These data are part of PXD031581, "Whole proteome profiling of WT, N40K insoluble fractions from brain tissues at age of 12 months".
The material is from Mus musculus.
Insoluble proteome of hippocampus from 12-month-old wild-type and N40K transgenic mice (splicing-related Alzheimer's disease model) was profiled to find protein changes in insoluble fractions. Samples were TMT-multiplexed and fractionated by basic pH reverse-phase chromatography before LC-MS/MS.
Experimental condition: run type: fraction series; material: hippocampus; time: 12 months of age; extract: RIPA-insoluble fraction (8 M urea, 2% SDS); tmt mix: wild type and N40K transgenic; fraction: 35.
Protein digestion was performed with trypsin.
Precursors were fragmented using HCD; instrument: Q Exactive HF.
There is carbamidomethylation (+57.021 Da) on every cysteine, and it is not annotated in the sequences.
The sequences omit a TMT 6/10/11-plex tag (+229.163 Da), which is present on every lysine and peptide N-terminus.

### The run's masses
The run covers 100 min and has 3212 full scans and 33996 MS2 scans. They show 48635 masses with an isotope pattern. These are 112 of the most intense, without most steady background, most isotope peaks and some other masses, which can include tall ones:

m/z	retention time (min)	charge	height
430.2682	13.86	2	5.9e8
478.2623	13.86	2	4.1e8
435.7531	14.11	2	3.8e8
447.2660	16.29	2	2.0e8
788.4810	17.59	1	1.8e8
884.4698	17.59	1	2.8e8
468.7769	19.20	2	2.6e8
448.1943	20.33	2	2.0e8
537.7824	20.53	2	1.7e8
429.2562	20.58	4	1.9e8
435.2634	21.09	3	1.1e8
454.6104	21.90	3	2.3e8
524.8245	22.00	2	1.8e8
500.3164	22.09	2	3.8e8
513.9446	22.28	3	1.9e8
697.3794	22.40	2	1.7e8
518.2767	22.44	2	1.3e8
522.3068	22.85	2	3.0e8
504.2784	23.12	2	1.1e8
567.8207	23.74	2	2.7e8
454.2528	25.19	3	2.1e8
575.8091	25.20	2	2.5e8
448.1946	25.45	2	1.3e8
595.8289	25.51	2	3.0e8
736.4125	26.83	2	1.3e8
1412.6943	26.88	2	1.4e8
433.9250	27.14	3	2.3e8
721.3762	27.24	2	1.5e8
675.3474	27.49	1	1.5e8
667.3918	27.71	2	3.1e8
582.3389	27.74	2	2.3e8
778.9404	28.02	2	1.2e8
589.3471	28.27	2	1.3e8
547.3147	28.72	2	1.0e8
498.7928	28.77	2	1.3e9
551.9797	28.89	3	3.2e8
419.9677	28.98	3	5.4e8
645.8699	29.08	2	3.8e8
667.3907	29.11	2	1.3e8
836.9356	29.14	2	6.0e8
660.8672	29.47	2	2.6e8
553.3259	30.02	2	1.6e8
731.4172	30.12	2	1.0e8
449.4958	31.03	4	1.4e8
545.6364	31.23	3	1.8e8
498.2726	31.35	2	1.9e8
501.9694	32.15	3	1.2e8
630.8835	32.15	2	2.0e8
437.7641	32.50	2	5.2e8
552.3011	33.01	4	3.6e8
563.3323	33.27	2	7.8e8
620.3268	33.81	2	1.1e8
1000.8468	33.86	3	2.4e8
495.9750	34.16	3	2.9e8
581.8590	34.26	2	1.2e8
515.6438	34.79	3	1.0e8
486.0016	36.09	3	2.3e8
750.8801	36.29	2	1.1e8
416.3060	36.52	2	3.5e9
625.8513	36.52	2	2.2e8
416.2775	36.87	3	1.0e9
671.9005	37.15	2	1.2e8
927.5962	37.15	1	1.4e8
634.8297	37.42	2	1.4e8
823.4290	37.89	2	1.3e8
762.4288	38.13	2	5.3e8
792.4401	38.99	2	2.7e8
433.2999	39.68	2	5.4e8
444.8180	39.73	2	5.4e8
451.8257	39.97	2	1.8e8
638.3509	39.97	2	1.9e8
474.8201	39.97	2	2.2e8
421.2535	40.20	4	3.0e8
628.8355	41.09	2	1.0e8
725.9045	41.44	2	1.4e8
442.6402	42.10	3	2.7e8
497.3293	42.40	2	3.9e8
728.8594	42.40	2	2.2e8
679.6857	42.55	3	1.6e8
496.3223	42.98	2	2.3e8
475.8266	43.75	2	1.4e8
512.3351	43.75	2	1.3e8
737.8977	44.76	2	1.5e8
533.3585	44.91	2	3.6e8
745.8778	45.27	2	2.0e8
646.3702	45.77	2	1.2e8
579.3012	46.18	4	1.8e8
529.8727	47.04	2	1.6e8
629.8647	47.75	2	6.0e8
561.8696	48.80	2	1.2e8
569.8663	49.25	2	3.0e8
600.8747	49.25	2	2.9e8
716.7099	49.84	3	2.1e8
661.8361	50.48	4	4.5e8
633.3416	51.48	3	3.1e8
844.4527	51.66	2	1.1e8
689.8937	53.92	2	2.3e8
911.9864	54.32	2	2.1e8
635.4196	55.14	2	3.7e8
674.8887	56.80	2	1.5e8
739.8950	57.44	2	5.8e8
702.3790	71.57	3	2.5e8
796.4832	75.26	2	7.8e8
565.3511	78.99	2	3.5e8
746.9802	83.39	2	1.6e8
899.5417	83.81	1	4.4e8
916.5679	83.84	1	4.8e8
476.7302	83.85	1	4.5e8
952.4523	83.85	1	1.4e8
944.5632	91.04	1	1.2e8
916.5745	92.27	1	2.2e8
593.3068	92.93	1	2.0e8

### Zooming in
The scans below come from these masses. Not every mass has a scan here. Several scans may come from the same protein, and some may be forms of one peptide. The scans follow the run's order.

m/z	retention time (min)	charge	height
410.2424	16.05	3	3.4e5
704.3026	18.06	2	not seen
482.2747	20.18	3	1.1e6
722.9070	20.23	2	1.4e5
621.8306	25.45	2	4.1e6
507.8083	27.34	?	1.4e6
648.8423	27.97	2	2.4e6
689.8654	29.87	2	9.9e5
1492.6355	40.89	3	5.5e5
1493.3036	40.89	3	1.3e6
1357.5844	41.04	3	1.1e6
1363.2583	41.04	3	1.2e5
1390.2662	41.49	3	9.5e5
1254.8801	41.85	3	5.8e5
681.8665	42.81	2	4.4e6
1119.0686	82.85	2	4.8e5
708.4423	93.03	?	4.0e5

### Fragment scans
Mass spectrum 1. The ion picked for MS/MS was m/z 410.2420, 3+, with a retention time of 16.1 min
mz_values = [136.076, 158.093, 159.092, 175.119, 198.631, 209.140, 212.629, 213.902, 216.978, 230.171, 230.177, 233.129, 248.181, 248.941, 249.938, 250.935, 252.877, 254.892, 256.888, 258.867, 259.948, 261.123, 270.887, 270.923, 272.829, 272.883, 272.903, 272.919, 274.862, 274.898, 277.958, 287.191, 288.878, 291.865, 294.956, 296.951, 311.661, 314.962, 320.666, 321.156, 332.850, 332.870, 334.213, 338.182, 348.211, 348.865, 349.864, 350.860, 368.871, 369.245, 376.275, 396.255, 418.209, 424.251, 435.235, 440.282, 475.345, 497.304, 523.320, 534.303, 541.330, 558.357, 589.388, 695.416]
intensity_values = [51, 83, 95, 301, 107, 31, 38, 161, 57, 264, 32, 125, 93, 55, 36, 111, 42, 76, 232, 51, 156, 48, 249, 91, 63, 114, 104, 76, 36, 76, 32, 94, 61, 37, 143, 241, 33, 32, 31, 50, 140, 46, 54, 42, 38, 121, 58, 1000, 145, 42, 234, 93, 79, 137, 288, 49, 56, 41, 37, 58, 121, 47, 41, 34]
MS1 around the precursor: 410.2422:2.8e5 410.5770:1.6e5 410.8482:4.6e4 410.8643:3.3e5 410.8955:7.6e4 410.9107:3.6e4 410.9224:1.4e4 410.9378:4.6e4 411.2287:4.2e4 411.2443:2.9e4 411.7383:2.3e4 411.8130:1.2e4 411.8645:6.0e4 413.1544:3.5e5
Leading candidate: RATHVPYR - confident, 99%
From: Kinesin-like protein KIF21A (Kif21a, Q9QXL2)
Assignments: 175.119 -> y1; 435.235 -> y3; 230.171 -> tag ion; 541.330 -> b3-NH3; 158.093 -> y1-NH3; 418.209 -> y3-NH3; 534.303 -> y4; 136.076 -> imm(Y); 321.156 -> y2-NH3; 440.282 -> b2-NH3; 558.357 -> b3; 338.182 -> y2; 348.211 -> b4++; 695.416 -> b4

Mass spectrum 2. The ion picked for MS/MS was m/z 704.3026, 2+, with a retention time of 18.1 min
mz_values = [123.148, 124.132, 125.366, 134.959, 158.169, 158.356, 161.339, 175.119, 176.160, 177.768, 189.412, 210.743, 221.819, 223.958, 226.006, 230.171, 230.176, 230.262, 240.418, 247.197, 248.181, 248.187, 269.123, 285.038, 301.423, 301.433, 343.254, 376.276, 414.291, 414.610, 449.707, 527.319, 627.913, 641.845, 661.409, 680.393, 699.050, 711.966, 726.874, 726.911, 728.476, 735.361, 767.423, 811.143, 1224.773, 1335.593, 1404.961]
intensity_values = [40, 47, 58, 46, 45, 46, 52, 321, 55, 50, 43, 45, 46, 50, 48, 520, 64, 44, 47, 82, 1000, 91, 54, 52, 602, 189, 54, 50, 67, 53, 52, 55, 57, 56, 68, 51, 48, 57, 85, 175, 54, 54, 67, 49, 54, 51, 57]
Leading candidate: no confident match

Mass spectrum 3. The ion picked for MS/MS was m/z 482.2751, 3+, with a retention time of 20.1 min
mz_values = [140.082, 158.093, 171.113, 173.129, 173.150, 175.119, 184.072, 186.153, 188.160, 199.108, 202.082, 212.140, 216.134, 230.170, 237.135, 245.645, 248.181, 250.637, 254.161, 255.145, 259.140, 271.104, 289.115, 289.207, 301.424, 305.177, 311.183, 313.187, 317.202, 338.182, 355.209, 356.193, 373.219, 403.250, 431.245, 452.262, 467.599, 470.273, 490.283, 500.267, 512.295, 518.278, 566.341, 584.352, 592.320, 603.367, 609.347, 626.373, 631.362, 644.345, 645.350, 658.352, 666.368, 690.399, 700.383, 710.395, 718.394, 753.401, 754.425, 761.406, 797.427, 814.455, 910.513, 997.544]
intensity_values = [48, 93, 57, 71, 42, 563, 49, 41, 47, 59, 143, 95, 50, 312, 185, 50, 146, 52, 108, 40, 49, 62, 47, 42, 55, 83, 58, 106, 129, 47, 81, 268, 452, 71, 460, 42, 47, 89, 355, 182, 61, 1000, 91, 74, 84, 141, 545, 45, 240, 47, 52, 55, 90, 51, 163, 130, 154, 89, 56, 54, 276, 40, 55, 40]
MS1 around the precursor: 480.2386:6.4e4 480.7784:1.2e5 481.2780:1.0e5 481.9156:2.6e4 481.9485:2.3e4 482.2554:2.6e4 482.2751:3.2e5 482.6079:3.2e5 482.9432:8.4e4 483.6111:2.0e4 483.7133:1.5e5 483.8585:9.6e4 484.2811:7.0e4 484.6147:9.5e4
Leading candidate: SNSLSTPRPTR - confident, 99%
From: Centrosomal protein of 170 kDa protein B (Cep170b, Q80U49)
Assignments: 518.278 -> b3; 175.119 -> y1; 609.347 -> y5-NH3; 431.245 -> b2; 373.219 -> y3; 490.283 -> a3; 230.170 -> tag ion; 797.427 -> y7-NH3; 356.193 -> y3-NH3; 631.362 -> b4; 500.267 -> b3-H2O; 700.383 -> b5-H2O; 718.394 -> b5; 202.082 -> internal NS; 603.367 -> a4; 710.395 -> y6-NH3; 317.202 -> b1; 254.161 -> internal PR; 158.093 -> y1-NH3; 305.177 -> y5-NH3++; 355.209 -> y3-H2O; 403.250 -> a2; 512.295 -> y4-NH3; 199.108 -> internal TP; 171.113 -> internal TP-CO; 910.513 -> y8-NH3; 690.399 -> a5; 184.072 -> internal NS-H2O; 259.140 -> y2-NH3; 626.373 -> y5; 289.207 -> a1; 452.262 -> internal TPRP; 997.544 -> y9-NH3; 814.455 -> y7

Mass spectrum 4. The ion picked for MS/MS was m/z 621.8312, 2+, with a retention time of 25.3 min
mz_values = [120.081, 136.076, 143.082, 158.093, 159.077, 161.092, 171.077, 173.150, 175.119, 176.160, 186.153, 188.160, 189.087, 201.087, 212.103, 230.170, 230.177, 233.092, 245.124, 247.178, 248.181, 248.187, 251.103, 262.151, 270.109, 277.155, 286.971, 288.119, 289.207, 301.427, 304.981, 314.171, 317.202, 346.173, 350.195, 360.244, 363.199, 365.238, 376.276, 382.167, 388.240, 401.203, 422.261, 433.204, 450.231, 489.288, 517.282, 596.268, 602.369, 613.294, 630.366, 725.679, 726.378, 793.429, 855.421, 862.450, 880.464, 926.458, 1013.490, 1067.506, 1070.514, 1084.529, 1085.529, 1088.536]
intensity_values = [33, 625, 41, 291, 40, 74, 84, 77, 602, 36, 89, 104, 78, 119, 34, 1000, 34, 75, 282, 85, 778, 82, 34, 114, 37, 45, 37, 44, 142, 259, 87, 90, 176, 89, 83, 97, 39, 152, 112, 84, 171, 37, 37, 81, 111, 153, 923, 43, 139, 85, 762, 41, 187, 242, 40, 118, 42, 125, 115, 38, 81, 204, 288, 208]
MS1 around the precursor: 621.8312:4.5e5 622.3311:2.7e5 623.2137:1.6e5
Leading candidate: SAELYSTSR - confident, 99%
From: Centrosomal protein of 170 kDa protein B (Cep170b, Q80U49)
Assignments: 230.170 -> tag ion; 517.282 -> b3; 630.366 -> b4; 136.076 -> imm(Y); 175.119 -> y1; 158.093 -> y1-NH3; 245.124 -> y2-NH3; 793.429 -> b5; 726.378 -> y6; 317.202 -> b1; 388.240 -> b2; 489.288 -> a3; 289.207 -> a1; 602.369 -> a4; 926.458 -> y8; 201.087 -> internal AE; 862.450 -> b6-H2O; 262.151 -> y2; 450.231 -> y4; 360.244 -> a2; 314.171 -> internal AEL; 346.173 -> y3-NH3; 613.294 -> y5; 171.077 -> internal ST-H2O; 433.204 -> y4-NH3; 189.087 -> internal ST; 233.092 -> internal YS-H2O; 161.092 -> internal ST-CO; 277.155 -> internal LY; 596.268 -> y5-NH3; 880.464 -> b6; 855.421 -> y7; 363.199 -> y3; 251.103 -> internal YS

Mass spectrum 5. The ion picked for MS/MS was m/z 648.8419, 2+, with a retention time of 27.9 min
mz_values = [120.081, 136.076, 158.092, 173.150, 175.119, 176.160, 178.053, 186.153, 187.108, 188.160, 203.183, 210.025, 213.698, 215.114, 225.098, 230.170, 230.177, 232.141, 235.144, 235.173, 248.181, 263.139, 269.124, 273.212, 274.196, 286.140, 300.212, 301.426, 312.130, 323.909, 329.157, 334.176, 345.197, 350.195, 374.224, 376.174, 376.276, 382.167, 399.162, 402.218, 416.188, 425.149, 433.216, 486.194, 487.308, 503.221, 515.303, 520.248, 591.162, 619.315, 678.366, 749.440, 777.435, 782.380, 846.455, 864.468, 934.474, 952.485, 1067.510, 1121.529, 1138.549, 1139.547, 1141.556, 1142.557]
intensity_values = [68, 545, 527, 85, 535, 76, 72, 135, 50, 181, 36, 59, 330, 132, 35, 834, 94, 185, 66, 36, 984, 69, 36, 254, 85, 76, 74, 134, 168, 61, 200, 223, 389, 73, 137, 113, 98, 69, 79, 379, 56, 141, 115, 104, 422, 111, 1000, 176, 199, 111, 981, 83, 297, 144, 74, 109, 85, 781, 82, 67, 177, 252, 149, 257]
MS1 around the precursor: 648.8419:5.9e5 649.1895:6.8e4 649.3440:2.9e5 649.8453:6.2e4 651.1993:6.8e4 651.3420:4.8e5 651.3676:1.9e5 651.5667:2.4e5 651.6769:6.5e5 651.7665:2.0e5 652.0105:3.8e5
Leading candidate: DGLYVSSNGR - confident, 99%
From: Centrosomal protein of 170 kDa protein B (Cep170b, Q80U49)
Assignments: 515.303 -> b3; 678.366 -> b4; 230.170 -> tag ion; 952.485 -> y9; 136.076 -> imm(Y); 175.119 -> y1; 158.092 -> y1-NH3; 487.308 -> a3; 345.197 -> b1; 402.218 -> b2; 777.435 -> b5; 334.176 -> internal GLY; 329.157 -> y3-NH3; 232.141 -> y2; 520.248 -> y5; 782.380 -> y7; 374.224 -> a2; 215.114 -> y2-NH3; 433.216 -> y4; 503.221 -> y5-NH3; 619.315 -> y6; 864.468 -> b6; 934.474 -> y9-H2O; 749.440 -> a5; 846.455 -> b6-H2O; 263.139 -> internal YV; 235.144 -> internal YV-CO; 416.188 -> y4-NH3; 187.108 -> internal VS

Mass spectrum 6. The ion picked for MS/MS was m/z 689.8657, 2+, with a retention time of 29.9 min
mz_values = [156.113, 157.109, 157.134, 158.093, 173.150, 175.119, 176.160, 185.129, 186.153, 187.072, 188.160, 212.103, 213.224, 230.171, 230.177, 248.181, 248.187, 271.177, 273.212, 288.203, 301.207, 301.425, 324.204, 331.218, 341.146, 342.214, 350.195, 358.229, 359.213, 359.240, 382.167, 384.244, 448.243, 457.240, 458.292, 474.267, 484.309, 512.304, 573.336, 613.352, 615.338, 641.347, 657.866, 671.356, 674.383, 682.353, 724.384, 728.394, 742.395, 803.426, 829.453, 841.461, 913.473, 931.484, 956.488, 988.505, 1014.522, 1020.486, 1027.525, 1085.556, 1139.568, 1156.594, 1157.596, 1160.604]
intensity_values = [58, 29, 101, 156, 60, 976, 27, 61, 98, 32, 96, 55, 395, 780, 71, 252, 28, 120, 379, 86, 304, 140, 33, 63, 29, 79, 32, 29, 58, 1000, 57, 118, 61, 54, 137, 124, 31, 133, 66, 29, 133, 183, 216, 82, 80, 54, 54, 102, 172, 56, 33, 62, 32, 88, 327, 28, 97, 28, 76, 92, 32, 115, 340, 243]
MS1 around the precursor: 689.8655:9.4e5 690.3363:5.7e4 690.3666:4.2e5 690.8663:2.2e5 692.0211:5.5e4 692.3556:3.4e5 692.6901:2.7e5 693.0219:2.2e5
Leading candidate: AM(+15.99)QETVDALR - confident, 99%
From: Kinesin-like protein KIF21A (Kif21a, Q9QXL2)
Assignments: 359.240 -> y3; 175.119 -> y1; 230.171 -> tag ion; 273.212 -> a1; 956.488 -> b7-CH4SO; 301.207 -> b1; 657.866 -> prec-CH4SO++; 641.347 -> b4-CH4SO; 742.395 -> b5-CH4SO; 158.093 -> y1-NH3; 512.304 -> b3-CH4SO; 474.267 -> y4; 271.177 -> y2-NH3; 384.244 -> b2-CH4SO; 157.134 -> internal AL-CO; 1014.522 -> y9-CH4SO; 931.484 -> y8; 288.203 -> y2; 674.383 -> y6; 342.214 -> y3-NH3; 1027.525 -> b8-CH4SO; 573.336 -> y5; 841.461 -> b6-CH4SO; 185.129 -> internal AL; 448.243 -> b2; 803.426 -> y7; 457.240 -> y4-NH3; 913.473 -> y8-H2O; 187.072 -> internal DA; 157.109 -> y1-H2O; 1020.486 -> b7

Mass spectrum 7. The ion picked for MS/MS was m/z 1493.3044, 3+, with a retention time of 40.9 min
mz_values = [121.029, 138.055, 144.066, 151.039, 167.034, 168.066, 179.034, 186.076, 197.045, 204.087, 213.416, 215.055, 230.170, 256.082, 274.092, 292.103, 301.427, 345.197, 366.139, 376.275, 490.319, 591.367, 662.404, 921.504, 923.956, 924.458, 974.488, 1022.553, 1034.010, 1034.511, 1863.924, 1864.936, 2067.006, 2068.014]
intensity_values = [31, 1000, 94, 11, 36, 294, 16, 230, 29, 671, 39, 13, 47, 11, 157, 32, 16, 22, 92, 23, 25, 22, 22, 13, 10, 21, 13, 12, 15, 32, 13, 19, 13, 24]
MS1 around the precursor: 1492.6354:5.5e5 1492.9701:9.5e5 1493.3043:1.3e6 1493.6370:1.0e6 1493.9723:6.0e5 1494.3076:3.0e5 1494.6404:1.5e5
Leading candidate: DYGNYTCVATNK, glycosylated (about 2612 Da of glycan, composition uncertain), taking the precursor as the M+2 isotope peak - probable, 90%
From: Opioid binding protein/cell adhesion molecule-like (Opcml, G5E8G3)
Assignments: 138.055 -> ox HexNAc fragment; 204.087 -> ox HexNAc; 168.066 -> ox HexNAc-2H2O; 186.076 -> ox HexNAc-H2O; 274.092 -> ox NeuAc-H2O; 144.066 -> ox HexNAc fragment; 366.139 -> ox HexHexNAc; 230.170 -> tag ion; 292.103 -> ox NeuAc; 1034.511 -> Y1++ isotope; 490.319 -> y2; 2068.014 -> Y1 isotope; 376.275 -> y1; 345.197 -> b1; 662.404 -> y4; 591.367 -> y3; 1864.936 -> Y0 isotope; 1034.010 -> Y1++; 921.504 -> y6; 1863.924 -> Y0; 2067.006 -> Y1; 1022.553 -> y7

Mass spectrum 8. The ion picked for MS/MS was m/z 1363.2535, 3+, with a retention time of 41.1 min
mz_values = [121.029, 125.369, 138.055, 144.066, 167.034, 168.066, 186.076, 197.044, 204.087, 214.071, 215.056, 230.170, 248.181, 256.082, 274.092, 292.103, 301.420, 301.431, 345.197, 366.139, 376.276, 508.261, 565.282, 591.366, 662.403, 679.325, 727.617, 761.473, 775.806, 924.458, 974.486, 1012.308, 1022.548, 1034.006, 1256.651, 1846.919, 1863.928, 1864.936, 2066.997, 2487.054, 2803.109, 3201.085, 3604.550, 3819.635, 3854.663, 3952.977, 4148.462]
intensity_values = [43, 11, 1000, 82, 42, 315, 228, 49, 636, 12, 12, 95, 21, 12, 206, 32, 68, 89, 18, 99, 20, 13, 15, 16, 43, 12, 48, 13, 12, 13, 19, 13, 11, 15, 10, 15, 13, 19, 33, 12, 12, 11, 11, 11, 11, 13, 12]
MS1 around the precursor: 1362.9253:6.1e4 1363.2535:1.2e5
Leading candidate: DYGNYTCVATNK carrying about 2223 Da of N-glycan of unsettled composition, taking the precursor as the M+1 isotope peak - probable, 90%
From: Opioid binding protein/cell adhesion molecule-like (Opcml, G5E8G3)
Assignments: 138.055 -> ox HexNAc fragment; 204.087 -> ox HexNAc; 168.066 -> ox HexNAc-2H2O; 186.076 -> ox HexNAc-H2O; 366.139 -> ox HexHexNAc; 230.170 -> tag ion; 144.066 -> ox HexNAc fragment; 662.403 -> y4; 2066.997 -> Y1; 376.276 -> y1; 1864.936 -> Y0 isotope; 345.197 -> b1; 591.366 -> y3; 565.282 -> b3; 1034.006 -> Y1++; 508.261 -> b2; 1863.928 -> Y0; 761.473 -> y5; 679.325 -> b4; 1022.548 -> y7

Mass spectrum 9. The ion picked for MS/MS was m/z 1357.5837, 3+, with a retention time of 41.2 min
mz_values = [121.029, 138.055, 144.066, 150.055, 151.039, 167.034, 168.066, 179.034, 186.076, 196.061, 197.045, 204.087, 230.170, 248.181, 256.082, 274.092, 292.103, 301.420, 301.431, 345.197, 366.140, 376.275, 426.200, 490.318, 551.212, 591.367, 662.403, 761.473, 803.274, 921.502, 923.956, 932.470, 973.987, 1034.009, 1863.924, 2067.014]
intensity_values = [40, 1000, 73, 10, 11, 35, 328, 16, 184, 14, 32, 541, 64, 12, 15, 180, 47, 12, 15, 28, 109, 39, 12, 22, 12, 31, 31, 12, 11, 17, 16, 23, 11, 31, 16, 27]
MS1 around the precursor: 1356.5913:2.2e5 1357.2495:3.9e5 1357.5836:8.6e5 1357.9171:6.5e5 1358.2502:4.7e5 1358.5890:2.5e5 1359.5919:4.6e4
Leading candidate: DYGN(+2204.77)YTCVATNK as its M+2 isotope - probable, 90%
From: Opioid binding protein/cell adhesion molecule-like (Opcml, G5E8G3)
Assignments: 138.055 -> ox HexNAc fragment; 204.087 -> ox HexNAc; 168.066 -> ox HexNAc-2H2O; 186.076 -> ox HexNAc-H2O; 274.092 -> ox NeuAc-H2O; 366.140 -> ox HexHexNAc; 144.066 -> ox HexNAc fragment; 230.170 -> tag ion; 292.103 -> ox NeuAc; 376.275 -> y1; 591.367 -> y3; 1034.009 -> Y1++; 662.403 -> y4; 345.197 -> b1; 2067.014 -> Y1; 932.470 -> Y0++; 490.318 -> y2; 921.502 -> y6; 1863.924 -> Y0; 761.473 -> y5

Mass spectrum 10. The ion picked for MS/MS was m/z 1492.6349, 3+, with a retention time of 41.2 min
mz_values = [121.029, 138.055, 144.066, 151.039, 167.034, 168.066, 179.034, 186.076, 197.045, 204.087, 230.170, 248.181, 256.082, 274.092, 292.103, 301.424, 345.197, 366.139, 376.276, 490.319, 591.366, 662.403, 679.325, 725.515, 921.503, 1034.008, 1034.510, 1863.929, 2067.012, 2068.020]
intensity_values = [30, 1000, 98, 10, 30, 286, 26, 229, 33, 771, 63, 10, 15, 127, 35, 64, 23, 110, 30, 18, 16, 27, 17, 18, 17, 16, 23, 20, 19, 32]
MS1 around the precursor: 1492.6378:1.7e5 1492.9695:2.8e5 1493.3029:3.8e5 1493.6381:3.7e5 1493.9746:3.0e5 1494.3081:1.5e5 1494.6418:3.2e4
Leading candidate: DYGN(+2610.93)YTCVATNK as its M+1 isotope - probable, 90%
From: Opioid binding protein/cell adhesion molecule-like (Opcml, G5E8G3)
Assignments: 138.055 -> ox HexNAc fragment; 204.087 -> ox HexNAc; 168.066 -> ox HexNAc-2H2O; 186.076 -> ox HexNAc-H2O; 274.092 -> ox NeuAc-H2O; 366.139 -> ox HexHexNAc; 144.066 -> ox HexNAc fragment; 230.170 -> tag ion; 292.103 -> ox NeuAc; 2068.020 -> Y1 isotope; 376.276 -> y1; 662.403 -> y4; 1034.510 -> Y1++ isotope; 345.197 -> b1; 1863.929 -> Y0; 2067.012 -> Y1; 490.319 -> y2; 679.325 -> b4; 921.503 -> y6; 1034.008 -> Y1++; 591.366 -> y3

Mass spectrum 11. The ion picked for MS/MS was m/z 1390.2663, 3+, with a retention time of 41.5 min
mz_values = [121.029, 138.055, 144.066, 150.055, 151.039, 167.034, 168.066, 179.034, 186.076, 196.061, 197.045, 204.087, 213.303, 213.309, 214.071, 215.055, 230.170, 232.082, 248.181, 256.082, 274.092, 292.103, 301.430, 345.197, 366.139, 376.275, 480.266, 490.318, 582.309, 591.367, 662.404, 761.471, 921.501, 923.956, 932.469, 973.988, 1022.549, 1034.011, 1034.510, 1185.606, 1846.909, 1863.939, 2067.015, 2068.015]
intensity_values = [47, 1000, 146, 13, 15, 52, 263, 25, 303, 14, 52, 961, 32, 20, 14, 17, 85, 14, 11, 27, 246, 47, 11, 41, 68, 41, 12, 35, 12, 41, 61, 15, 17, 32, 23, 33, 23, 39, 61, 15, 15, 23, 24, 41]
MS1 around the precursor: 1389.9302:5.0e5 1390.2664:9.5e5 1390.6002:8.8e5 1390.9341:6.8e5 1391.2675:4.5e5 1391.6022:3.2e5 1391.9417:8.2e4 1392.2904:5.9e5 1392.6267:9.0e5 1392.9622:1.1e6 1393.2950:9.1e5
Leading candidate: DYGNYTCVATNK, glycosylated (about 2305 Da of glycan, composition uncertain) - probable, 90%
From: Opioid binding protein/cell adhesion molecule-like (Opcml, G5E8G3)
Assignments: 138.055 -> ox HexNAc fragment; 204.087 -> ox HexNAc; 186.076 -> ox HexNAc-H2O; 168.066 -> ox HexNAc-2H2O; 144.066 -> ox HexNAc fragment; 230.170 -> tag ion; 366.139 -> ox HexHexNAc; 1034.510 -> Y1++ isotope; 662.404 -> y4; 345.197 -> b1; 2068.015 -> Y1 isotope; 376.275 -> y1; 591.367 -> y3; 1034.011 -> Y1++; 490.318 -> y2; 2067.015 -> Y1; 932.469 -> Y0++; 1022.549 -> y7; 1863.939 -> Y0; 921.501 -> y6; 761.471 -> y5; 1185.606 -> y8; 480.266 -> a2

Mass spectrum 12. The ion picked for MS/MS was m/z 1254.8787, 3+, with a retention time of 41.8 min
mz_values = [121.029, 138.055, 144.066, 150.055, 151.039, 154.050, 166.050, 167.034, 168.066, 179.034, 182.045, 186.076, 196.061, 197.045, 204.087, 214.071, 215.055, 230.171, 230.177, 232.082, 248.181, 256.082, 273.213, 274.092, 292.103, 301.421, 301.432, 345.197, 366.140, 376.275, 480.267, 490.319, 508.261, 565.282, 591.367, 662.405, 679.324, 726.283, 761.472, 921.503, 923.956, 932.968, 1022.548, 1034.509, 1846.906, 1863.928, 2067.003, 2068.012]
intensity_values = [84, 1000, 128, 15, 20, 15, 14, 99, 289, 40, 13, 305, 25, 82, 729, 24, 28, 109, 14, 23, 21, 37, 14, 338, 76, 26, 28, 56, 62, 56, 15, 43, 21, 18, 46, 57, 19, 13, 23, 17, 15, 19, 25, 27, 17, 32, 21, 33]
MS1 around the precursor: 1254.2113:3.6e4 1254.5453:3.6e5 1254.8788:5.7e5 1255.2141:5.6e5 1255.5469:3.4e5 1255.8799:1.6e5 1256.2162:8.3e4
Leading candidate: DYGNYTCVATNK carrying about 1899 Da of N-glycan of unsettled composition - probable, 90%
From: Opioid binding protein/cell adhesion molecule-like (Opcml, G5E8G3)
Assignments: 138.055 -> ox HexNAc fragment; 204.087 -> ox HexNAc; 186.076 -> ox HexNAc-H2O; 168.066 -> ox HexNAc-2H2O; 144.066 -> ox HexNAc fragment; 230.171 -> tag ion; 366.140 -> ox HexHexNAc; 662.405 -> y4; 376.275 -> y1; 345.197 -> b1; 591.367 -> y3; 490.319 -> y2; 2068.012 -> Y1 isotope; 1863.928 -> Y0; 1022.548 -> y7; 761.472 -> y5; 508.261 -> b2; 2067.003 -> Y1; 679.324 -> b4; 565.282 -> b3; 921.503 -> y6; 480.267 -> a2

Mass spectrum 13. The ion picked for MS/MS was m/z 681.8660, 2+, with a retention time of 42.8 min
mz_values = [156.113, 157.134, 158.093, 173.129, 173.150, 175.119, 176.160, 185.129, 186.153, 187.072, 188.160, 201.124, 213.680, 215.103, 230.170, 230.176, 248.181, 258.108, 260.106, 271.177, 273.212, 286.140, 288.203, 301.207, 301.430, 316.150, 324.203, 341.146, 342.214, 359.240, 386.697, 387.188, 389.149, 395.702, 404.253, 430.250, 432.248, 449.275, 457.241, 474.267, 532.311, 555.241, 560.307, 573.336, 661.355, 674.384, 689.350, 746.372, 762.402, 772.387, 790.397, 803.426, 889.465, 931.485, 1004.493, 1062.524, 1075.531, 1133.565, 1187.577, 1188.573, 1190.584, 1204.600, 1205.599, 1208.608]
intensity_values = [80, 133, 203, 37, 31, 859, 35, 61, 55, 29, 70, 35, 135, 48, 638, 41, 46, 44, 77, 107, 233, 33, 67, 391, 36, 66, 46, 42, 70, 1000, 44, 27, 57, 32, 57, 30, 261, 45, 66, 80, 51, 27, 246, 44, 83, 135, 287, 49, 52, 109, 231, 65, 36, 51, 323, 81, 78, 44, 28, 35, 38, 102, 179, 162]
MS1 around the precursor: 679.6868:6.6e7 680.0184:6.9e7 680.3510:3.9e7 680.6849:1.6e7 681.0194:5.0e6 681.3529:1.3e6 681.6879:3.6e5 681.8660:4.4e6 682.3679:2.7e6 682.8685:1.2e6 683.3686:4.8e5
Compared with scan 6, the neutral mass is about 16.00 Da lighter. Recurring here: scan 6's y1, y2, y3, y4, y5, y6, y7 and y8. Shifted by that mass: scan 6's b2 to 432.248, b7 to 1004.493.
Leading candidate: AMQETVDALR - confident, 99%
From: Kinesin-like protein KIF21A (Kif21a, Q9QXL2)
Assignments: 359.240 -> y3; 175.119 -> y1; 230.170 -> tag ion; 301.207 -> b1; 1004.493 -> b7; 689.350 -> b4; 432.248 -> b2; 560.307 -> b3; 273.212 -> a1; 790.397 -> b5; 158.093 -> y1-NH3; 674.384 -> y6; 157.134 -> internal AL-CO; 772.387 -> b5-H2O; 271.177 -> y2-NH3; 661.355 -> a4; 1062.524 -> y9; 474.267 -> y4; 1075.531 -> b8; 260.106 -> internal MQ; 342.214 -> y3-NH3; 288.203 -> y2; 316.150 -> internal TVD; 457.241 -> y4-NH3; 803.426 -> y7; 185.129 -> internal AL; 389.149 -> internal MQE; 404.253 -> a2; 762.402 -> a5; 532.311 -> a3; 931.485 -> y8; 215.103 -> internal VD; 573.336 -> y5; 258.108 -> internal QE; 173.129 -> internal TV-CO; 889.465 -> b6; 201.124 -> internal TV; 286.140 -> internal VDA; 187.072 -> internal DA; 387.188 -> internal TVDA

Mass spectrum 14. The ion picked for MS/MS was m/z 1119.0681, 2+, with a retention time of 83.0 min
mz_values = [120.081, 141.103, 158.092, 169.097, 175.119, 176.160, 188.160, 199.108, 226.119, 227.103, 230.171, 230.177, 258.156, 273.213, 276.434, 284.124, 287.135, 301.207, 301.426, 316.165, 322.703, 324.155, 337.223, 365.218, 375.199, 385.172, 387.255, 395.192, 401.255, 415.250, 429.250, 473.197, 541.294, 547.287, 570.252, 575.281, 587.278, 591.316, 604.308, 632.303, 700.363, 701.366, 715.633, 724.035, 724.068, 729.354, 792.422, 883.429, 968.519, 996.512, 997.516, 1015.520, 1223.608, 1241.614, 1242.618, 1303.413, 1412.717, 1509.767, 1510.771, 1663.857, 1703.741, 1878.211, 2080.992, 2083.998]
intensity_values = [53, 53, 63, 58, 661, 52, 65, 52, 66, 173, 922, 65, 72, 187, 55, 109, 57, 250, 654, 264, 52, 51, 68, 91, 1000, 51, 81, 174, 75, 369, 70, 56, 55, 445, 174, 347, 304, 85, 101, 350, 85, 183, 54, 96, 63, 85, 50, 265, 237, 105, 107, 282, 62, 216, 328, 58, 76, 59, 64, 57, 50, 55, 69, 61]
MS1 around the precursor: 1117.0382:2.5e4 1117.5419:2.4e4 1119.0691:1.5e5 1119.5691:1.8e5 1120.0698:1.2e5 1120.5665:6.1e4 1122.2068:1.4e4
Leading candidate: ANCGPPGLPEPAFLPDAER - confident, 99%
From: Centrosomal protein of 170 kDa protein B (Cep170b, Q80U49)
Assignments: 375.199 -> y3; 230.171 -> tag ion; 175.119 -> y1; 547.287 -> a3; 415.250 -> b2; 632.303 -> b4; 575.281 -> b3; 1242.618 -> y11 isotope; 587.278 -> y5; 1015.520 -> y9; 883.429 -> b7; 316.165 -> internal PAF; 301.207 -> b1; 968.519 -> a8; 1241.614 -> y11; 273.213 -> a1; 395.192 -> internal PEPA; 570.252 -> y5-NH3; 227.103 -> internal PE; 284.124 -> internal PDA; 997.516 -> y9-H2O; 996.512 -> b8; 604.308 -> a4; 365.218 -> internal PPGL; 729.354 -> b5; 591.316 -> internal PPGLPE; 700.363 -> y6; 387.255 -> a2; 429.250 -> internal PAFL; 158.092 -> y1-NH3; 1223.608 -> y11-H2O; 169.097 -> internal PA; 287.135 -> y2-NH3; 473.197 -> y4-NH3; 120.081 -> imm(F); 141.103 -> internal PA-CO; 199.108 -> internal PE-CO; 324.155 -> internal PEP

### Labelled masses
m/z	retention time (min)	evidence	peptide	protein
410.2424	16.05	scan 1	RATHVPYR	Kif21a
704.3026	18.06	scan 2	unknown	-
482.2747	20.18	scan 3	SNSLSTPRPTR	Cep170b
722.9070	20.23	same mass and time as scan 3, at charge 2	SNSLSTPRPTR	Cep170b
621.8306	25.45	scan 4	SAELYSTSR	Cep170b
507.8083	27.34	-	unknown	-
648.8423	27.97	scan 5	DGLYVSSNGR	Cep170b
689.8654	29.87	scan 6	AM(+15.99)QETVDALR	Kif21a
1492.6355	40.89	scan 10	DYGN(+2610.93)YTCVATNK as its M+1 isotope	Opcml
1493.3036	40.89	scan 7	DYGNYTCVATNK carrying about 2612 Da of N-glycan of unsettled composition, taking the precursor as the M+2 isotope peak	Opcml
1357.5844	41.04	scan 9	DYGN(+2204.77)YTCVATNK as its M+2 isotope	Opcml
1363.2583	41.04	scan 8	DYGNYTCVATNK carrying about 2223 Da of N-glycan of unsettled composition, taking the precursor as the M+1 isotope peak	Opcml
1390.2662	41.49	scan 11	DYGNYTCVATNK plus an N-glycan near 2305 Da; its composition is open	Opcml
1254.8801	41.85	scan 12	DYGNYTCVATNK carrying about 1899 Da of N-glycan of unsettled composition	Opcml
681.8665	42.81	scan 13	AMQETVDALR	Kif21a
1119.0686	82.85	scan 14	ANCGPPGLPEPAFLPDAER	Cep170b
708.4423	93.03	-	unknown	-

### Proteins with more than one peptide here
- Scans 1, 6 and 13: 2 peptides of Kinesin-like protein KIF21A (Kif21a, Q9QXL2). These scans cover residues 317-324 and 441-450 of its 1672 residues.
- Scans 3, 4, 5 and 14: 4 peptides of Centrosomal protein of 170 kDa protein B (Cep170b, Q80U49). These scans cover residues 824-833, 1099-1109, 1186-1194 and 1553-1571 of its 1574 residues.